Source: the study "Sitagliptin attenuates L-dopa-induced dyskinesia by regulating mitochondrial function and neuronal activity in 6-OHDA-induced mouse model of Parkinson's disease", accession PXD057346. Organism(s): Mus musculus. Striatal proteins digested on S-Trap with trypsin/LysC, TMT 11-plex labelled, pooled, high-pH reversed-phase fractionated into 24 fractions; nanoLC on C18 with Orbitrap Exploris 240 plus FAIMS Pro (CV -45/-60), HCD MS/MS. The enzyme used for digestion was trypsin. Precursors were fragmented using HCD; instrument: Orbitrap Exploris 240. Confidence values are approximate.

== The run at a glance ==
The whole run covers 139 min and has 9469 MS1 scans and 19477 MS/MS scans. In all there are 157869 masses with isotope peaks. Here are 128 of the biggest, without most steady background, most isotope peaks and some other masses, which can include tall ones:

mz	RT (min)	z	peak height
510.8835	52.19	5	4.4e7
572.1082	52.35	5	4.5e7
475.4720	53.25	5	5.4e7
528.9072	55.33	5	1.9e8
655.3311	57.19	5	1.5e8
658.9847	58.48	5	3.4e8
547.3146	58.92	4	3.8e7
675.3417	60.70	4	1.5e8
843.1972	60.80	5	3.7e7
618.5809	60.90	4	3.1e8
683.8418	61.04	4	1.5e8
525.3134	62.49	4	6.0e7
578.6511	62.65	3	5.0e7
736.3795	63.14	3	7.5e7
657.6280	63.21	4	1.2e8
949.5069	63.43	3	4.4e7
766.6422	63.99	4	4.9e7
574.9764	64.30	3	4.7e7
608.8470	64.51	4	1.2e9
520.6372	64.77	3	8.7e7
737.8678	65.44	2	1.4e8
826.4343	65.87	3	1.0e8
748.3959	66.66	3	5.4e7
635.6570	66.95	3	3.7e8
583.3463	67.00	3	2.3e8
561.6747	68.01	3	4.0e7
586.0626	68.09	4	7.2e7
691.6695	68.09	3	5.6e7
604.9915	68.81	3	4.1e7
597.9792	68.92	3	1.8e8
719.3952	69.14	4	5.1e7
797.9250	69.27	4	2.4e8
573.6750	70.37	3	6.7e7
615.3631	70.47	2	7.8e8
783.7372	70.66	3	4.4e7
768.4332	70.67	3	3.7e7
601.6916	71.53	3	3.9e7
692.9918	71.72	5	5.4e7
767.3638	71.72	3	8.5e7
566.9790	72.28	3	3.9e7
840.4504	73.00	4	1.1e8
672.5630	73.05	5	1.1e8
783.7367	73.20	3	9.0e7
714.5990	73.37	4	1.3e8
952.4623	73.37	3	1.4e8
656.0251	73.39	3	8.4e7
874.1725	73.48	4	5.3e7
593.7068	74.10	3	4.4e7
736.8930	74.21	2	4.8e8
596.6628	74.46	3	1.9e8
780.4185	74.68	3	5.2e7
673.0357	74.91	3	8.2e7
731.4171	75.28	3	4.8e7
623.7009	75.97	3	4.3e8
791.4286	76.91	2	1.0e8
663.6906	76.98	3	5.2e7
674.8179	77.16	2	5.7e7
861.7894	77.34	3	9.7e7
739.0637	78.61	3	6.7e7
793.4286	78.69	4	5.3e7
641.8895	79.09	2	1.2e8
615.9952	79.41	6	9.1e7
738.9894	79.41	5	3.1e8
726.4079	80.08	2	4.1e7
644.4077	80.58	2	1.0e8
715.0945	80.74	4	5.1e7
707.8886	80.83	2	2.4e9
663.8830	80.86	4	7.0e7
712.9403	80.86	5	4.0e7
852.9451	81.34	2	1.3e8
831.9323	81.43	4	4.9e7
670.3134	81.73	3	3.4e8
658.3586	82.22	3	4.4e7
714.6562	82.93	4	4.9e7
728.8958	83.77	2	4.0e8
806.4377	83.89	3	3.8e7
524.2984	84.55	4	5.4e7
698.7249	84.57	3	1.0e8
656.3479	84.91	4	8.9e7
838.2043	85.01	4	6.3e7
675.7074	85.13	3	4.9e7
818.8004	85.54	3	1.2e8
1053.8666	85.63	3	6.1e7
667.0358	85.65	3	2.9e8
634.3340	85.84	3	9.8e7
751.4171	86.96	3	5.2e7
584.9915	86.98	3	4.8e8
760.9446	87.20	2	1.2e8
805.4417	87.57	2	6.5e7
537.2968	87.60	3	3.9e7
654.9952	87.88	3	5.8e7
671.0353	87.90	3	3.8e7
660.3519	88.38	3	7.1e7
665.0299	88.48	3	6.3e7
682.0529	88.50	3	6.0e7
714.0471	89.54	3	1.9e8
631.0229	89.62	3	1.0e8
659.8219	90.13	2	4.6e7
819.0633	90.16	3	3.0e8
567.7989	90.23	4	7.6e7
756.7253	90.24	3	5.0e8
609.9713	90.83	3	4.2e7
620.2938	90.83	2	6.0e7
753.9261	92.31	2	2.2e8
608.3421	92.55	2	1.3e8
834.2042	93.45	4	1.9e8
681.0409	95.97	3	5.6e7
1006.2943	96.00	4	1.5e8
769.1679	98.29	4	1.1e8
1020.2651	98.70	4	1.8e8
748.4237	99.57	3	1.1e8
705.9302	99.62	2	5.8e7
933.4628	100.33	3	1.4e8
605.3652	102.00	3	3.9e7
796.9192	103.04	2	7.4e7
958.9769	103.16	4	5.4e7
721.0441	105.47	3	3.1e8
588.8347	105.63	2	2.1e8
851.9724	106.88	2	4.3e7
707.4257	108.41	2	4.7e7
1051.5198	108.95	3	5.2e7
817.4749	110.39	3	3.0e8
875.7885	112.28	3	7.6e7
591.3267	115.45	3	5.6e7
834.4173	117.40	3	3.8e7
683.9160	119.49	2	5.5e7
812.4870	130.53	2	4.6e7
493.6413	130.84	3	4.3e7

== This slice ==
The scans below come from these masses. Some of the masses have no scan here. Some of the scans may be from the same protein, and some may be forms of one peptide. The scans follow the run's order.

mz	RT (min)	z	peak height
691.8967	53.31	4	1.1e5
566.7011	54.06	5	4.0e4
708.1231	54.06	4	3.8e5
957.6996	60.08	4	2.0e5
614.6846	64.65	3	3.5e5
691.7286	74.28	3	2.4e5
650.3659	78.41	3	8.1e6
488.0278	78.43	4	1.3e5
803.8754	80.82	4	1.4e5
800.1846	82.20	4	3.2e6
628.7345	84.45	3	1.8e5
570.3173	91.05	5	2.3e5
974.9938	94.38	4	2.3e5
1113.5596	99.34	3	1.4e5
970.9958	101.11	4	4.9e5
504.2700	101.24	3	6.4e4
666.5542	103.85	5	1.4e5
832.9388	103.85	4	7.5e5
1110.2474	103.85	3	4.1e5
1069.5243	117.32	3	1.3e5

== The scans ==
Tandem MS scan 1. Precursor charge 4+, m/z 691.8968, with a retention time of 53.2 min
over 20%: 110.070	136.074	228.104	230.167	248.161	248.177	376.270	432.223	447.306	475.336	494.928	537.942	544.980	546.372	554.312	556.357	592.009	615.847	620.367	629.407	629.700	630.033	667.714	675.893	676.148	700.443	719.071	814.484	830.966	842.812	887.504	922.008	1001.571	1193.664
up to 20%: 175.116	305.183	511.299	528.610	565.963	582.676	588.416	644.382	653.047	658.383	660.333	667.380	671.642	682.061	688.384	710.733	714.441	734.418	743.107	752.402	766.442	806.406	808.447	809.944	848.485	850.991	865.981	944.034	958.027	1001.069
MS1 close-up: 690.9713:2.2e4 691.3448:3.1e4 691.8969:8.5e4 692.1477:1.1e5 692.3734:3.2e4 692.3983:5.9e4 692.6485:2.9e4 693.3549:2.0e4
What each peak is:
mz,ion
376.270,y(1)
447.306,y(2)
546.372,y(3)
432.223,b(2)
766.442,b(7)(2+)
511.299,b(7)(3+)
830.966,b(8)(2+)
554.312,b(8)(3+)
887.504,b(9)(2+)
592.009,b(9)(3+)
629.700,b(10)(3+)
1001.069,b(11)(2+)
667.714,b(11)(3+)
629.407,y(4)-CH4SO
700.443,y(5)-CH4SO
814.484,y(6)-CH4SO
675.893,precursor-CH4SO(4+)
230.167,cleaved tag
630.033,b(10)(3+) isotope
676.148,precursor-CH4SO(4+) isotope
1001.571,b(11)(2+) isotope
Top hit: (+229.16)-SDQQK(+229.16)K(+229.16)EELLNAM(+15.99)VAK(+229.16)
Confidence: 99%
From: Coronin-7 (Coro7, Q9D2V7)

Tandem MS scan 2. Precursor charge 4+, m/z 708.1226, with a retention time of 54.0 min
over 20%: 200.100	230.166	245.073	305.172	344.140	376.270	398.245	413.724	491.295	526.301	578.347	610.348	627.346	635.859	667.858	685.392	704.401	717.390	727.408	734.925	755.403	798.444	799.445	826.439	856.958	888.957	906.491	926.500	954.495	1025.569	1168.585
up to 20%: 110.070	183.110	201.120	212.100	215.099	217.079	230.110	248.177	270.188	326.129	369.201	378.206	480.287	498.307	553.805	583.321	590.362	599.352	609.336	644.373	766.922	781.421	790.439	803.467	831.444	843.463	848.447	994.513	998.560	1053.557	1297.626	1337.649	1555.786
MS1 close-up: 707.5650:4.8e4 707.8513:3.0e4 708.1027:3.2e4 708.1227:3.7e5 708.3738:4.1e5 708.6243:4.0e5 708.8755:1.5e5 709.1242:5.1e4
What each peak is:
mz,ion
376.270,y(1)
491.295,y(2)
590.362,y(3)
704.401,y(4)
803.467,y(5)
480.287,y(6)(2+)
553.805,y(7)(2+)
610.348,y(8)(2+)
667.858,y(9)(2+)
717.390,y(10)(2+)
766.922,y(11)(2+)
831.444,y(12)(2+)
888.957,y(13)(2+)
270.188,b(2)
398.245,b(3)
526.301,b(4)
627.346,b(5)
755.403,b(6)
378.206,b(6)(2+)
826.439,b(7)
413.724,b(7)(2+)
954.495,b(8)
1053.557,b(9)
1168.585,b(10)
1297.626,b(11)
578.347,y(8)-CH4SO(2+)
635.859,y(9)-CH4SO(2+)
685.392,y(10)-CH4SO(2+)
734.925,y(11)-CH4SO(2+)
799.445,y(12)-CH4SO(2+)
856.958,y(13)-CH4SO(2+)
609.336,b(5)-H2O
305.172,b(5)-H2O(2+)
369.201,b(6)-H2O(2+)
498.307,a(4)
599.352,a(5)
727.408,a(6)
798.444,a(7)
926.500,a(8)
1025.569,a(9)
200.100,int. QA
212.100,int. QT-H2O
215.099,int. VD
217.079,int. DE-CO
230.110,int. QT
245.073,int. DE
326.129,int. VDE-H2O
344.140,int. VDE
230.166,cleaved tag
Top hit: RLQQTQAQVDEVVDIM(+15.99)RVNVDK(+229.16)
Confidence: 99%
From: Vesicle-associated membrane protein 2 (Vamp2, P63044)

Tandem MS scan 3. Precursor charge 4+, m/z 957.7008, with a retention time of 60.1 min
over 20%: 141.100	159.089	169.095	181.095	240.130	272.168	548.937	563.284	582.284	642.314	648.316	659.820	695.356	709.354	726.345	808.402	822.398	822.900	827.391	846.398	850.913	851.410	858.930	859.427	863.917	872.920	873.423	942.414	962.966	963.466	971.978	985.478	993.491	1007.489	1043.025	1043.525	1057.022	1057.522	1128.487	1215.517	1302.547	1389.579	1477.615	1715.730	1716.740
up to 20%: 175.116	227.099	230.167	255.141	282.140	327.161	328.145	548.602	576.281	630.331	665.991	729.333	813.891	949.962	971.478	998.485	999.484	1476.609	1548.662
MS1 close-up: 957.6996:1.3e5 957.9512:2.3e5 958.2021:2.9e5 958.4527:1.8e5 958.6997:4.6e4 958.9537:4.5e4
What each peak is:
mz,ion
175.116,y(1)
272.168,y(2)
563.284,y(4)
726.345,y(5)
827.391,y(6)
942.414,y(7)
1128.487,y(8)
1215.517,y(9)
1302.547,y(10)
1389.579,y(11)
1476.609,y(12)
1715.730,y(15)
630.331,b(3)
846.398,b(5)
659.820,b(10)(2+)
709.354,b(11)(2+)
822.398,b(13)(2+)
548.602,b(13)(3+)
872.920,b(14)(2+)
582.284,b(14)(3+)
971.978,b(16)(2+)
648.316,b(16)(3+)
1007.489,b(17)(2+)
1057.022,b(18)(2+)
255.141,y(2)-NH3
985.478,b(6)-NH3
813.891,b(13)-NH3(2+)
863.917,b(14)-H2O(2+)
962.966,b(16)-H2O(2+)
963.466,b(16)-NH3(2+)
998.485,b(17)-H2O(2+)
141.100,int. PA-CO
169.095,int. PA
227.099,int. PE
240.130,int. PAA
327.161,int. PAAS
328.145,int. PET
159.089,Imm-W
230.167,cleaved tag
548.937,b(13)(3+) isotope
822.900,b(13)(2+) isotope
873.423,b(14)(2+) isotope
1057.522,b(18)(2+) isotope
1477.615,y(12) isotope
1716.740,y(15) isotope
Top hit: (+229.16)-ERDTDRAASSVPETPTAVPAASSSSWDTYYQPR
Confidence: 90%
From: Phosphatidylserine lipase ABHD16A (Abhd16a, Q9Z1Q2)

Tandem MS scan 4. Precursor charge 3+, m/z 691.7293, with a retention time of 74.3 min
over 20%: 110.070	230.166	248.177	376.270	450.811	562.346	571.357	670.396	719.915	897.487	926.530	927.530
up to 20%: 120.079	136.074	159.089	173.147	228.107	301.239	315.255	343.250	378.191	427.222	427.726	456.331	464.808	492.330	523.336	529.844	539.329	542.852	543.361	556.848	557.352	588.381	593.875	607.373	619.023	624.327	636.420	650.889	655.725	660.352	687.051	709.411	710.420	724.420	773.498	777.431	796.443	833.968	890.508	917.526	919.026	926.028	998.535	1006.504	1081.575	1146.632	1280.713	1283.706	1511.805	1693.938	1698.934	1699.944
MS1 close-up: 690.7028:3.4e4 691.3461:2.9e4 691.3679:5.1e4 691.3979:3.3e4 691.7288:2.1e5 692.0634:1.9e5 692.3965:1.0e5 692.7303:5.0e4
What each peak is:
mz,ion
376.270,y(1)
562.346,y(2)
709.411,y(3)
796.443,y(4)
897.487,y(5)
998.535,y(6)
343.250,b(1)
456.331,b(2)
571.357,b(3)
464.808,b(4)(2+)
1081.575,y(7)-CH4SO
315.255,a(1)
543.361,a(3)
670.396,precursor-CH4SO(3+)
120.079,Imm-F
159.089,Imm-W
230.166,cleaved tag
Top hit: (+229.16)-LLDK(+229.16)M(+15.99)TTSFWK(+229.16)
Confidence: 99%
From: Large ribosomal subunit protein bL35m (Mrpl35, Q9CQL6)

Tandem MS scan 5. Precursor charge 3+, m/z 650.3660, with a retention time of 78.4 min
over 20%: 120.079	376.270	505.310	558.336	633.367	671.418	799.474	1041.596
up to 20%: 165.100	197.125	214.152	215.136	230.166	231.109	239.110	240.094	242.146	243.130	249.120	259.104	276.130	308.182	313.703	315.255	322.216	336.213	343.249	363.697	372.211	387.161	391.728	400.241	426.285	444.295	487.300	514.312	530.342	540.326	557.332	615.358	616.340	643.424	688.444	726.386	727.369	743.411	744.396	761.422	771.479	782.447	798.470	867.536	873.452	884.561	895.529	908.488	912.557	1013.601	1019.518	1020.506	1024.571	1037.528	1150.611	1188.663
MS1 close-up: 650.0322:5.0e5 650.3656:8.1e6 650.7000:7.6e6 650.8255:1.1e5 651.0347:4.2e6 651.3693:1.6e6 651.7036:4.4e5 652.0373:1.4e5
What each peak is:
mz,ion
376.270,y(1)
505.310,y(2)
633.367,y(3)
761.422,y(4)
908.488,y(5)
1037.528,y(6)
1150.611,y(7)
343.249,b(1)
444.295,b(2)
558.336,b(3)
671.418,b(4)
799.474,b(5)
912.557,b(6)
1041.596,b(7)
1188.663,b(8)
487.300,y(2)-H2O
615.358,y(3)-H2O
616.340,y(3)-NH3
308.182,y(3)-H2O(2+)
743.411,y(4)-H2O
744.396,y(4)-NH3
372.211,y(4)-H2O(2+)
1019.518,y(6)-H2O
1020.506,y(6)-NH3
426.285,b(2)-H2O
540.326,b(3)-H2O
782.447,b(5)-NH3
895.529,b(6)-NH3
1024.571,b(7)-NH3
315.255,a(1)
530.342,a(3)
643.424,a(4)
771.479,a(5)
884.561,a(6)
1013.601,a(7)
214.152,int. IQ-CO
215.136,int. IE-CO
242.146,int. IQ
243.130,int. IE
276.130,int. FQ
120.079,Imm-F
230.166,cleaved tag
Top hit: (+229.16)-LTNIQIEFQQEK(+229.16)
Confidence: 99%
From: Janus kinase and microtubule-interacting protein 1 (Jakmip1, Q8BVL9)

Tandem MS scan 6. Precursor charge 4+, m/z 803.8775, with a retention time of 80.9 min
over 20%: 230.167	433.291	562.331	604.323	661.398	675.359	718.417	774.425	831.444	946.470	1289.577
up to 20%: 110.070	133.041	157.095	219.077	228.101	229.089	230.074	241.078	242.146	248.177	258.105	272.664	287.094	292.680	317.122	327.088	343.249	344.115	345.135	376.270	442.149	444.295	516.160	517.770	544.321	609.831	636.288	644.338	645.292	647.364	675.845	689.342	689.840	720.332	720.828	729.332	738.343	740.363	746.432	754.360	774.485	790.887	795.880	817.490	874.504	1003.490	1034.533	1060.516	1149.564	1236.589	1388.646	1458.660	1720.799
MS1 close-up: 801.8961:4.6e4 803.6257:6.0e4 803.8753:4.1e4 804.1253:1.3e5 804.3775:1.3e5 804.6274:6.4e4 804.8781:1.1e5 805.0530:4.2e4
What each peak is:
mz,ion
376.270,y(1)
433.291,y(2)
562.331,y(3)
661.398,y(4)
718.417,y(5)
817.490,y(6)
874.504,y(7)
1034.533,y(8)
517.770,y(8)(2+)
1149.564,y(9)
1236.589,y(10)
343.249,b(1)
444.295,b(2)
604.323,b(3)
675.359,b(4)
774.425,b(5)
831.444,b(6)
946.470,b(7)
1003.490,b(8)
1060.516,b(9)
1289.577,b(11)
1388.646,b(12)
544.321,y(3)-H2O
272.664,y(3)-H2O(2+)
738.343,y(12)-H2O(2+)
1458.660,b(13)-NH3
647.364,a(4)
746.432,a(5)
157.095,int. VG
219.077,int. SM
229.089,int. GGN
230.074,int. ND
242.146,int. IQ
258.105,int. QE
287.094,int. GND
317.122,int. C(+57.02)GV
344.115,int. DGGN
345.135,int. QES
133.041,Imm-C(cam)
230.167,cleaved tag
Top hit: (+229.16)-LTC(+57.02)AVGDGGNDVSMIQESDC(+57.02)GVGVEGK(+229.16)
Confidence: 99%
From: Probable phospholipid-transporting ATPase IIA (Atp9a, O70228)

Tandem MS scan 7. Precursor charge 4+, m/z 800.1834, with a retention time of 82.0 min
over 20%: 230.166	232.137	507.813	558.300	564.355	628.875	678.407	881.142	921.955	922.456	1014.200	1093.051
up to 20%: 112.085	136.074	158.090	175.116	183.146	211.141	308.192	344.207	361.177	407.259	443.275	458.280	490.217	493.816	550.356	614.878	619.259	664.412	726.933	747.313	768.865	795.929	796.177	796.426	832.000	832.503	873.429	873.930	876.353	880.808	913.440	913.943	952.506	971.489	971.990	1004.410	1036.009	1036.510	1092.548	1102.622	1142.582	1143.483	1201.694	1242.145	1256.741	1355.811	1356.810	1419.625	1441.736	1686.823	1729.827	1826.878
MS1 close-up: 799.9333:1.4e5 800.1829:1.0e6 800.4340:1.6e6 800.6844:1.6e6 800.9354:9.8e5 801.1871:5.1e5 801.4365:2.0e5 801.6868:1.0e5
What each peak is:
mz,ion
175.116,y(1)
232.137,y(2)
361.177,y(3)
490.217,y(4)
619.259,y(5)
747.313,y(6)
876.353,y(7)
1004.410,y(8)
873.429,y(14)(2+)
921.955,y(15)(2+)
971.489,y(16)(2+)
1036.009,y(17)(2+)
1092.548,y(18)(2+)
880.808,y(20)(3+)
344.207,b(1)
443.275,b(2)
558.300,b(3)
458.280,b(4)(2+)
507.813,b(5)(2+)
564.355,b(6)(2+)
1256.741,b(7)
628.875,b(7)(2+)
1355.811,b(8)
678.407,b(8)(2+)
726.933,b(9)(2+)
832.000,b(11)(2+)
158.090,y(1)-NH3
1143.483,y(9)-NH3
1419.625,y(11)-NH3
913.440,y(15)-NH3(2+)
795.929,precursor-NH3(4+)
183.146,int. PI-CO
211.141,int. PI
308.192,int. PPI
407.259,int. VPPI
112.085,Imm-R-NH3
136.074,Imm-Y
230.166,cleaved tag
796.177,precursor-NH3(4+) isotope
796.426,precursor-NH3(4+) 2nd isotope
832.503,b(11)(2+) isotope
873.930,y(14)(2+) isotope
913.943,y(15)-NH3(2+) isotope
922.456,y(15)(2+) isotope
971.990,y(16)(2+) isotope
1036.510,y(17)(2+) isotope
1093.051,y(18)(2+) isotope
1356.810,b(8) isotope
Top hit: (+229.16)-NVDK(+229.16)VLEVPPIVYLRQEQEEEGR
Confidence: 99%
From: Cytosolic acyl coenzyme A thioester hydrolase (Acot7, Q91V12)

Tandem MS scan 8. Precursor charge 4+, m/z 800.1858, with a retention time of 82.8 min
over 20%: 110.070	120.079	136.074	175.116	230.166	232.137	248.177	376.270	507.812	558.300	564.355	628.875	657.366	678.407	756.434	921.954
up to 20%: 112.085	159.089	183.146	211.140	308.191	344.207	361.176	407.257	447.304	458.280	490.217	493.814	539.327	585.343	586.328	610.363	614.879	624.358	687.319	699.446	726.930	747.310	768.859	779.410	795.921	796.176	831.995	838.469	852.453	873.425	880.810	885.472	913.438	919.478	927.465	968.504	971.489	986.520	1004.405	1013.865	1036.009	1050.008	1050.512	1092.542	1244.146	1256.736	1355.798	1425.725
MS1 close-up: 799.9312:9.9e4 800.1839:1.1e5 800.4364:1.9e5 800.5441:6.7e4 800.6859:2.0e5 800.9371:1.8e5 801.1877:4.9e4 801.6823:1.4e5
Same precursor as scan 7. Shared peaks include scan 7's y(6), y(8), y(14)(2+), y(15)(2+), y(16)(2+), y(17)(2+), y(18)(2+) and y(20)(3+).
What each peak is:
mz,ion
175.116,y(1)
232.137,y(2)
361.176,y(3)
490.217,y(4)
747.310,y(6)
1004.405,y(8)
873.425,y(14)(2+)
921.954,y(15)(2+)
971.489,y(16)(2+)
1036.009,y(17)(2+)
1092.542,y(18)(2+)
880.810,y(20)(3+)
344.207,b(1)
558.300,b(3)
458.280,b(4)(2+)
507.812,b(5)(2+)
564.355,b(6)(2+)
1256.736,b(7)
628.875,b(7)(2+)
1355.798,b(8)
678.407,b(8)(2+)
726.930,b(9)(2+)
831.995,b(11)(2+)
913.438,y(15)-NH3(2+)
795.921,precursor-NH3(4+)
183.146,int. PI-CO
211.140,int. PI
308.191,int. PPI
407.257,int. VPPI
699.446,int. K(+229.16)VLE
112.085,Imm-R-NH3
136.074,Imm-Y
230.166,cleaved tag
796.176,precursor-NH3(4+) isotope
Top hit: (+229.16)-NVDK(+229.16)VLEVPPIVYLRQEQEEEGR
Confidence: 99%
From: Cytosolic acyl coenzyme A thioester hydrolase (Acot7, Q91V12)

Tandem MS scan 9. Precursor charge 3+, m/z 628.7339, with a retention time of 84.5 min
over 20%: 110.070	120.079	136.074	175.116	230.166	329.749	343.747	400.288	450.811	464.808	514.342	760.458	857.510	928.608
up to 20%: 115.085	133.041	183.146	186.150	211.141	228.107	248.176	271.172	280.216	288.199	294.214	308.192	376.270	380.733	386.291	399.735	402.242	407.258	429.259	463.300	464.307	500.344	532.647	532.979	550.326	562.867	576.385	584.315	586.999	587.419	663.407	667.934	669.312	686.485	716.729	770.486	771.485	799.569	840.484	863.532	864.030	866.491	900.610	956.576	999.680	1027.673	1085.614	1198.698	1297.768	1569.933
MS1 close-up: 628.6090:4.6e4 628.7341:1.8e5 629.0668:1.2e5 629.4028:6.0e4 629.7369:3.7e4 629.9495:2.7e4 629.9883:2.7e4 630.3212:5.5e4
What each peak is:
mz,ion
175.116,y(1)
288.199,y(2)
550.326,y(4)
663.407,y(5)
760.458,y(6)
380.733,y(6)(2+)
857.510,y(7)
429.259,y(7)(2+)
956.576,y(8)
1085.614,y(9)
1198.698,y(10)
1297.768,y(11)
587.419,b(1)
294.214,b(1)(2+)
686.485,b(2)
343.747,b(2)(2+)
799.569,b(3)
400.288,b(3)(2+)
928.608,b(4)
464.808,b(4)(2+)
1027.673,b(5)
514.342,b(5)(2+)
562.867,b(6)(2+)
667.934,b(8)(2+)
271.172,y(2)-NH3
840.484,y(7)-NH3
900.610,a(4)
999.680,a(5)
183.146,int. PI-CO
211.141,int. PI
308.192,int. PPI
407.258,int. VPPI
136.074,Imm-Y
230.166,cleaved tag
Top hit: (+229.16)-K(+229.16)VLEVPPIVYLR
Confidence: 99%
From: Cytosolic acyl coenzyme A thioester hydrolase (Acot7, Q91V12)

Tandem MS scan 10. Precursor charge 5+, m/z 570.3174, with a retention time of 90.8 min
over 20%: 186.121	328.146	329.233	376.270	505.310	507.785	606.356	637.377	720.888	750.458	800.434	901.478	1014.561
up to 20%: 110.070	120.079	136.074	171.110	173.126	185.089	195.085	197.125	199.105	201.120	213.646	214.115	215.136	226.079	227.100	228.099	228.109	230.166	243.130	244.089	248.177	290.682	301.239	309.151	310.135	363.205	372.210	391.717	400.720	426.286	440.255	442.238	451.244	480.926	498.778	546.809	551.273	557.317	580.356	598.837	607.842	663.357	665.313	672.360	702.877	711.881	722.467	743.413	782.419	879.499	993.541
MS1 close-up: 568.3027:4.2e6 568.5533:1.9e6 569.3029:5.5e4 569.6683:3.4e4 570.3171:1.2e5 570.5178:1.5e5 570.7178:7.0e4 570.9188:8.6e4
What each peak is:
mz,ion
376.270,y(1)
505.310,y(2)
606.356,y(3)
743.413,y(4)
372.210,y(4)(2+)
800.434,y(5)
400.720,y(5)(2+)
901.478,y(6)
451.244,y(6)(2+)
1014.561,y(7)
507.785,y(7)(2+)
557.317,y(8)(2+)
607.842,y(9)(2+)
672.360,y(10)(2+)
720.888,y(11)(2+)
480.926,y(11)(3+)
329.233,b(1)
426.286,b(2)
580.356,b(4)
637.377,b(5)
750.458,b(6)
879.499,b(7)
993.541,b(8)
363.205,y(4)-H2O(2+)
782.419,y(5)-H2O
391.717,y(5)-H2O(2+)
442.238,y(6)-H2O(2+)
498.778,y(7)-H2O(2+)
598.837,y(9)-H2O(2+)
663.357,y(10)-H2O(2+)
711.881,y(11)-H2O(2+)
301.239,a(1)
722.467,a(6)
171.110,int. GL
173.126,int. TV-CO
186.121,int. NV-CO
195.085,int. GH
197.125,int. LT-H2O
199.105,int. TP
201.120,int. TV
214.115,int. NV
215.136,int. LT
226.079,int. EN-H2O
227.100,int. PE
243.130,int. LE
244.089,int. EN
309.151,int. PPGG
310.135,int. TPE-H2O
328.146,int. TPE
551.273,int. PPGGLE
110.070,Imm-H
230.166,cleaved tag
Top hit: (+229.16)-VPPGGLENVLTTPETVLTGHTEK(+229.16)
Confidence: 99%
From: Coronin-7 (Coro7, Q9D2V7)

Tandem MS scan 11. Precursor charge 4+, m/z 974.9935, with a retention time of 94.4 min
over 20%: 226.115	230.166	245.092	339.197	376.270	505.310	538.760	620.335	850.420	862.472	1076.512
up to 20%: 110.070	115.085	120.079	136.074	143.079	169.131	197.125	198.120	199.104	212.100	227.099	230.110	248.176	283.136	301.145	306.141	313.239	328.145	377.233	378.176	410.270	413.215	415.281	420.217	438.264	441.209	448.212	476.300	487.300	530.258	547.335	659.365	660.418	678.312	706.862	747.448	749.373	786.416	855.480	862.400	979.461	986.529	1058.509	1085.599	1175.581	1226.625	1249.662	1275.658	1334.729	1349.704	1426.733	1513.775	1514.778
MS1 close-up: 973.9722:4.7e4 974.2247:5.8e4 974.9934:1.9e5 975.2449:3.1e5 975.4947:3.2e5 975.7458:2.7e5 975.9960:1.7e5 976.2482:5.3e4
What each peak is:
mz,ion
376.270,y(1)
505.310,y(2)
620.335,y(3)
749.373,y(4)
850.420,y(5)
979.461,y(6)
1076.512,y(7)
538.760,y(7)(2+)
1175.581,y(8)
1513.775,y(11)
1426.733,y(21)(2+)
143.079,b(2)
230.110,b(3)
301.145,b(4)
448.212,b(5)
487.300,y(2)-H2O
1058.509,y(7)-H2O
212.100,b(3)-H2O
283.136,b(4)-H2O
678.312,b(7)-H2O
115.085,a(2)
420.217,a(5)
169.131,int. PV-CO
197.125,int. PV
198.120,int. PQ-CO
199.104,int. PE-CO
226.115,int. PQ
227.099,int. PE
245.092,int. PM(+15.99)
306.141,int. SAF
328.145,int. PET
339.197,int. PQL
415.281,int. GK(+229.16)
438.264,int. VPQL
441.209,int. PM(+15.99)PV
659.365,int. GK(+229.16)PM(+15.99)
120.079,Imm-F
136.074,Imm-Y
230.166,cleaved tag
1514.778,y(11) isotope
Top hit: AASAFFTYVSLNQEGK(+229.16)PM(+15.99)PVPQLVPETEDEK(+229.16)
Confidence: 85%
From: Cytosolic acyl coenzyme A thioester hydrolase (Acot7, Q91V12)

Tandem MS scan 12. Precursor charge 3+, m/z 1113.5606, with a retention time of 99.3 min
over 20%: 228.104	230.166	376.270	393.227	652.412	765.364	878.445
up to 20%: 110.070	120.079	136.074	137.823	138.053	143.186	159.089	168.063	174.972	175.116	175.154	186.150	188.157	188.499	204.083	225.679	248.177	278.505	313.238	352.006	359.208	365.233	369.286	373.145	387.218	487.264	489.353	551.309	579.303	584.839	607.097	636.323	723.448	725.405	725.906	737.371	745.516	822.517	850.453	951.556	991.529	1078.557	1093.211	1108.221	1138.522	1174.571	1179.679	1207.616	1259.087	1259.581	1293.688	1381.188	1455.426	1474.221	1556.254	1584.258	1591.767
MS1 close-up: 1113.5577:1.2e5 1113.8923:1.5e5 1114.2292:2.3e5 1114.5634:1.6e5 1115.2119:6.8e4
What each peak is:
mz,ion
376.270,y(1)
489.353,y(2)
652.412,y(3)
723.448,y(4)
822.517,y(5)
951.556,y(6)
725.405,y(10)(2+)
1174.571,y(17)(2+)
393.227,b(1)
579.303,b(2)
636.323,b(3)
765.364,b(4)
878.445,b(5)
991.529,b(6)
1078.557,b(7)
1259.087,b(18)(2+)
365.233,a(1)
551.309,a(2)
737.371,a(4)
850.453,a(5)
373.145,int. WGE
136.074,Imm-Y
159.089,Imm-W
230.166,cleaved tag
725.906,y(10)(2+) isotope
1259.581,b(18)(2+) isotope
Top hit: (+229.16)-YWGEIISQQYNYDRDNIEVAYLK(+229.16)
Confidence: 99%
From: Insulin-degrading enzyme (Ide, Q9JHR7)

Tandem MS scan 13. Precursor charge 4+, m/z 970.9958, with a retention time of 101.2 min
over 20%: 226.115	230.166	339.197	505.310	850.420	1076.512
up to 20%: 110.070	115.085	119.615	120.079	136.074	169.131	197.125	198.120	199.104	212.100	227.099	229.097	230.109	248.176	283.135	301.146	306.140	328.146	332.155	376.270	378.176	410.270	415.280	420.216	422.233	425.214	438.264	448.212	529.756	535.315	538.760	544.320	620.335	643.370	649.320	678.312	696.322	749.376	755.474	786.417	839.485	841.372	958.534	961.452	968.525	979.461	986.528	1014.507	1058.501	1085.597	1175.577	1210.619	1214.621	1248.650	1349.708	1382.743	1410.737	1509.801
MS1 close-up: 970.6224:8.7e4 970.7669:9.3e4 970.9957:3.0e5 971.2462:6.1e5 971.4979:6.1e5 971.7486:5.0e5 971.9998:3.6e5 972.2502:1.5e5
Against scan 11, the neutral mass is about 15.99 Da lighter. Shared peaks include scan 11's y(2), y(3), y(4), y(5), y(6), y(7), y(7)(2+) and y(8).
What each peak is:
mz,ion
376.270,y(1)
505.310,y(2)
620.335,y(3)
749.376,y(4)
850.420,y(5)
979.461,y(6)
1076.512,y(7)
538.760,y(7)(2+)
1175.577,y(8)
230.109,b(3)
301.146,b(4)
448.212,b(5)
696.322,b(7)
961.452,y(6)-H2O
1058.501,y(7)-H2O
529.756,y(7)-H2O(2+)
212.100,b(3)-H2O
283.135,b(4)-H2O
678.312,b(7)-H2O
841.372,b(8)-H2O
115.085,a(2)
420.216,a(5)
169.131,int. PV-CO
197.125,int. PV
198.120,int. PQ-CO
199.104,int. PE-CO
226.115,int. PQ
227.099,int. PE
229.097,int. PM
306.140,int. SAF
328.146,int. PET
339.197,int. PQL
415.280,int. GK(+229.16)
422.233,int. PVPQ
425.214,int. PMPV
438.264,int. VPQL
535.315,int. PVPQL
544.320,int. EGK(+229.16)
643.370,int. GK(+229.16)PM
120.079,Imm-F
136.074,Imm-Y
230.166,cleaved tag
Top hit: AASAFFTYVSLNQEGK(+229.16)PMPVPQLVPETEDEK(+229.16)
Confidence: 90%
From: Cytosolic acyl coenzyme A thioester hydrolase (Acot7, Q91V12)

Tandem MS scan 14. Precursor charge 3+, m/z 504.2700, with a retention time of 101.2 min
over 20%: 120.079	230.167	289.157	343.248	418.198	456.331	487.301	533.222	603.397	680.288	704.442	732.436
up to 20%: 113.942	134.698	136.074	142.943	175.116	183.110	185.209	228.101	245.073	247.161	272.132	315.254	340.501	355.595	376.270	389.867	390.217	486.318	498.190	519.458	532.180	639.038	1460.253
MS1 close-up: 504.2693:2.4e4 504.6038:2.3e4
What each peak is:
mz,ion
175.116,y(1)
289.157,y(2)
418.198,y(3)
533.222,y(4)
680.288,y(5)
343.248,b(1)
456.331,b(2)
603.397,b(3)
732.436,b(4)
272.132,y(2)-NH3
315.254,a(1)
704.442,a(4)
245.073,int. DE
120.079,Imm-F
230.167,cleaved tag
Top hit: (+229.16)-LLFEVFDENR
Confidence: 65%
Also possible: (+229.16)-ILFEVFDENR - 35%
I/L variants: identical fragment masses.
From: E3 ubiquitin-protein ligase NEDD4 (Nedd4, P46935) (or a close relative)

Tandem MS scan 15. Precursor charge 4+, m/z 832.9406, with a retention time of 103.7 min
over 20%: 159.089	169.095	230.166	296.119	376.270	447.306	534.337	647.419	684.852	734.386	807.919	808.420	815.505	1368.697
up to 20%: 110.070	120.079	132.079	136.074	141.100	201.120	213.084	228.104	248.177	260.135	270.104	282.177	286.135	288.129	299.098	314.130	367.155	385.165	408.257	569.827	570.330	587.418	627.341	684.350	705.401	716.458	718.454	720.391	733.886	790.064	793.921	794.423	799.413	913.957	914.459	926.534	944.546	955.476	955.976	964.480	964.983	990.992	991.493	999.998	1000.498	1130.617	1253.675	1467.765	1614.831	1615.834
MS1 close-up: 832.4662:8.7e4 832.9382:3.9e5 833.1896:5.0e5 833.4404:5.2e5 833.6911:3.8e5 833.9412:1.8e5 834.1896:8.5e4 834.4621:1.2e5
What each peak is:
mz,ion
376.270,y(1)
447.306,y(2)
534.337,y(3)
647.419,y(4)
718.454,y(5)
815.505,y(6)
408.257,y(6)(2+)
944.546,y(7)
1130.617,y(8)
587.418,b(1)
716.458,b(2)
569.827,b(5)(2+)
1253.675,b(6)
627.341,b(6)(2+)
1368.697,b(7)
684.852,b(7)(2+)
1467.765,b(8)
734.386,b(8)(2+)
1614.831,b(9)
807.919,b(9)(2+)
913.957,b(11)(2+)
964.480,b(12)(2+)
999.998,b(13)(2+)
926.534,y(7)-H2O
799.413,b(9)-NH3(2+)
955.476,b(12)-H2O(2+)
990.992,b(13)-H2O(2+)
991.493,b(13)-NH3(2+)
141.100,int. PA-CO
169.095,int. PA
201.120,int. VT
213.084,int. PD
260.135,int. TW-CO
282.177,int. PAL
288.129,int. TW
296.119,int. PDT-H2O
314.130,int. PDT
385.165,int. PDTA
120.079,Imm-F
159.089,Imm-W
230.166,cleaved tag
570.330,b(5)(2+) isotope
808.420,b(9)(2+) isotope
914.459,b(11)(2+) isotope
955.976,b(12)-H2O(2+) isotope
964.983,b(12)(2+) isotope
1000.498,b(13)(2+) isotope
1615.834,b(9) isotope
Top hit: (+229.16)-K(+229.16)EFFQDDVFPDTAVTWEPALSAK(+229.16)
Confidence: 99%
From: Coronin-7 (Coro7, Q9D2V7)

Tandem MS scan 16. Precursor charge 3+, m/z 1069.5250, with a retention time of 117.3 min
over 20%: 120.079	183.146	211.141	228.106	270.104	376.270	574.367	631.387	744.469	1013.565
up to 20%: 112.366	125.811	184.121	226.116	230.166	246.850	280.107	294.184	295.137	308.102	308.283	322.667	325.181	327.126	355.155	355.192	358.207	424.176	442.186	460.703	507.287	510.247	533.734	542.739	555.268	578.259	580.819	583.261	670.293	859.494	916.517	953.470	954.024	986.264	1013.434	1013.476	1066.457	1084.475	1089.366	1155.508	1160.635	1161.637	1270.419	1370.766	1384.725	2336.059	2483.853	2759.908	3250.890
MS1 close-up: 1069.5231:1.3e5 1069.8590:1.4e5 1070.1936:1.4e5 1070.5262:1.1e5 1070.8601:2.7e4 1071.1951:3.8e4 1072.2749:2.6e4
What each peak is:
mz,ion
376.270,y(1)
574.367,y(3)
631.387,y(4)
744.469,y(5)
859.494,y(6)
916.517,y(7)
1013.565,y(8)
507.287,y(8)(2+)
1160.635,y(9)
580.819,y(9)(2+)
1370.766,y(11)
442.186,b(4)
555.268,b(5)
670.293,b(6)
1013.434,b(10)
1084.475,b(11)
1155.508,b(12)
295.137,b(3)-H2O
424.176,b(4)-H2O
1066.457,b(11)-H2O
183.146,int. PL-CO
211.141,int. PL
226.116,int. PQ
270.104,int. PGD
280.107,int. C(+57.02)F-CO
308.102,int. C(+57.02)F
325.181,int. NPL
355.155,int. PQE
358.207,int. PLF
583.261,int. PQELD
120.079,Imm-F
230.166,cleaved tag
1161.637,y(9) isotope
Top hit: SPQELDQGTGAALC(+57.02)FFNPLFPGDLGPTK(+229.16)
Confidence: 99%
From: Ras and Rab interactor 1 (Rin1, Q921Q7)

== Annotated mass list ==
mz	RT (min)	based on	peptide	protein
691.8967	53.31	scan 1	(+229.16)-SDQQK(+229.16)K(+229.16)EELLNAM(+15.99)VAK(+229.16)	Coro7
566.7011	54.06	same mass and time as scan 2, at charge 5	RLQQTQAQVDEVVDIM(+15.99)RVNVDK(+229.16)	Vamp2
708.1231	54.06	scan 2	RLQQTQAQVDEVVDIM(+15.99)RVNVDK(+229.16)	Vamp2
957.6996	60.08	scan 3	(+229.16)-ERDTDRAASSVPETPTAVPAASSSSWDTYYQPR	Abhd16a
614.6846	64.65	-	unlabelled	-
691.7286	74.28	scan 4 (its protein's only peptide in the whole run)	(+229.16)-LLDK(+229.16)M(+15.99)TTSFWK(+229.16)	Mrpl35 (rests on one peptide)
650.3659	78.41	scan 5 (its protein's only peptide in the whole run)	(+229.16)-LTNIQIEFQQEK(+229.16)	Jakmip1 (rests on one peptide)
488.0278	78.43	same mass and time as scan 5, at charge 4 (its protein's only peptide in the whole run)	(+229.16)-LTNIQIEFQQEK(+229.16)	Jakmip1 (rests on one peptide)
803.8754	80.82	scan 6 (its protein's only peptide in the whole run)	(+229.16)-LTC(+57.02)AVGDGGNDVSMIQESDC(+57.02)GVGVEGK(+229.16)	Atp9a (rests on one peptide)
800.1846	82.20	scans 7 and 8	(+229.16)-NVDK(+229.16)VLEVPPIVYLRQEQEEEGR	Acot7
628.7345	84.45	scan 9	(+229.16)-K(+229.16)VLEVPPIVYLR	Acot7
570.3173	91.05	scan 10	(+229.16)-VPPGGLENVLTTPETVLTGHTEK(+229.16)	Coro7
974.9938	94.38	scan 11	AASAFFTYVSLNQEGK(+229.16)PM(+15.99)PVPQLVPETEDEK(+229.16)	Acot7
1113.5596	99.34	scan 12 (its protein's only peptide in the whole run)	(+229.16)-YWGEIISQQYNYDRDNIEVAYLK(+229.16)	Ide (rests on one peptide)
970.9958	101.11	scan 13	AASAFFTYVSLNQEGK(+229.16)PMPVPQLVPETEDEK(+229.16)	Acot7
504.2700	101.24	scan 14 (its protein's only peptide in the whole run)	(+229.16)-LLFEVFDENR (I or L uncertain)	Nedd4 (or a close relative) (rests on one peptide)
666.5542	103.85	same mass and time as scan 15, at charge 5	(+229.16)-K(+229.16)EFFQDDVFPDTAVTWEPALSAK(+229.16)	Coro7
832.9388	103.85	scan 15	(+229.16)-K(+229.16)EFFQDDVFPDTAVTWEPALSAK(+229.16)	Coro7
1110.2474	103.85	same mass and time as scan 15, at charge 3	(+229.16)-K(+229.16)EFFQDDVFPDTAVTWEPALSAK(+229.16)	Coro7
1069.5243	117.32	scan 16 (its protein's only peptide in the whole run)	SPQELDQGTGAALC(+57.02)FFNPLFPGDLGPTK(+229.16)	Rin1 (rests on one peptide)

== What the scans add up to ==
- Scans 1, 10 and 15: 3 peptides of Coronin-7 (Coro7, Q9D2V7). These scans cover residues 571-593, 817-839 and 885-900 of its 922 residues.
- Scans 7, 8, 9, 11 and 13: 3 peptides of Cytosolic acyl coenzyme A thioester hydrolase (Acot7, Q91V12). These scans cover residues 170-192 and 326-356 of its 381 residues.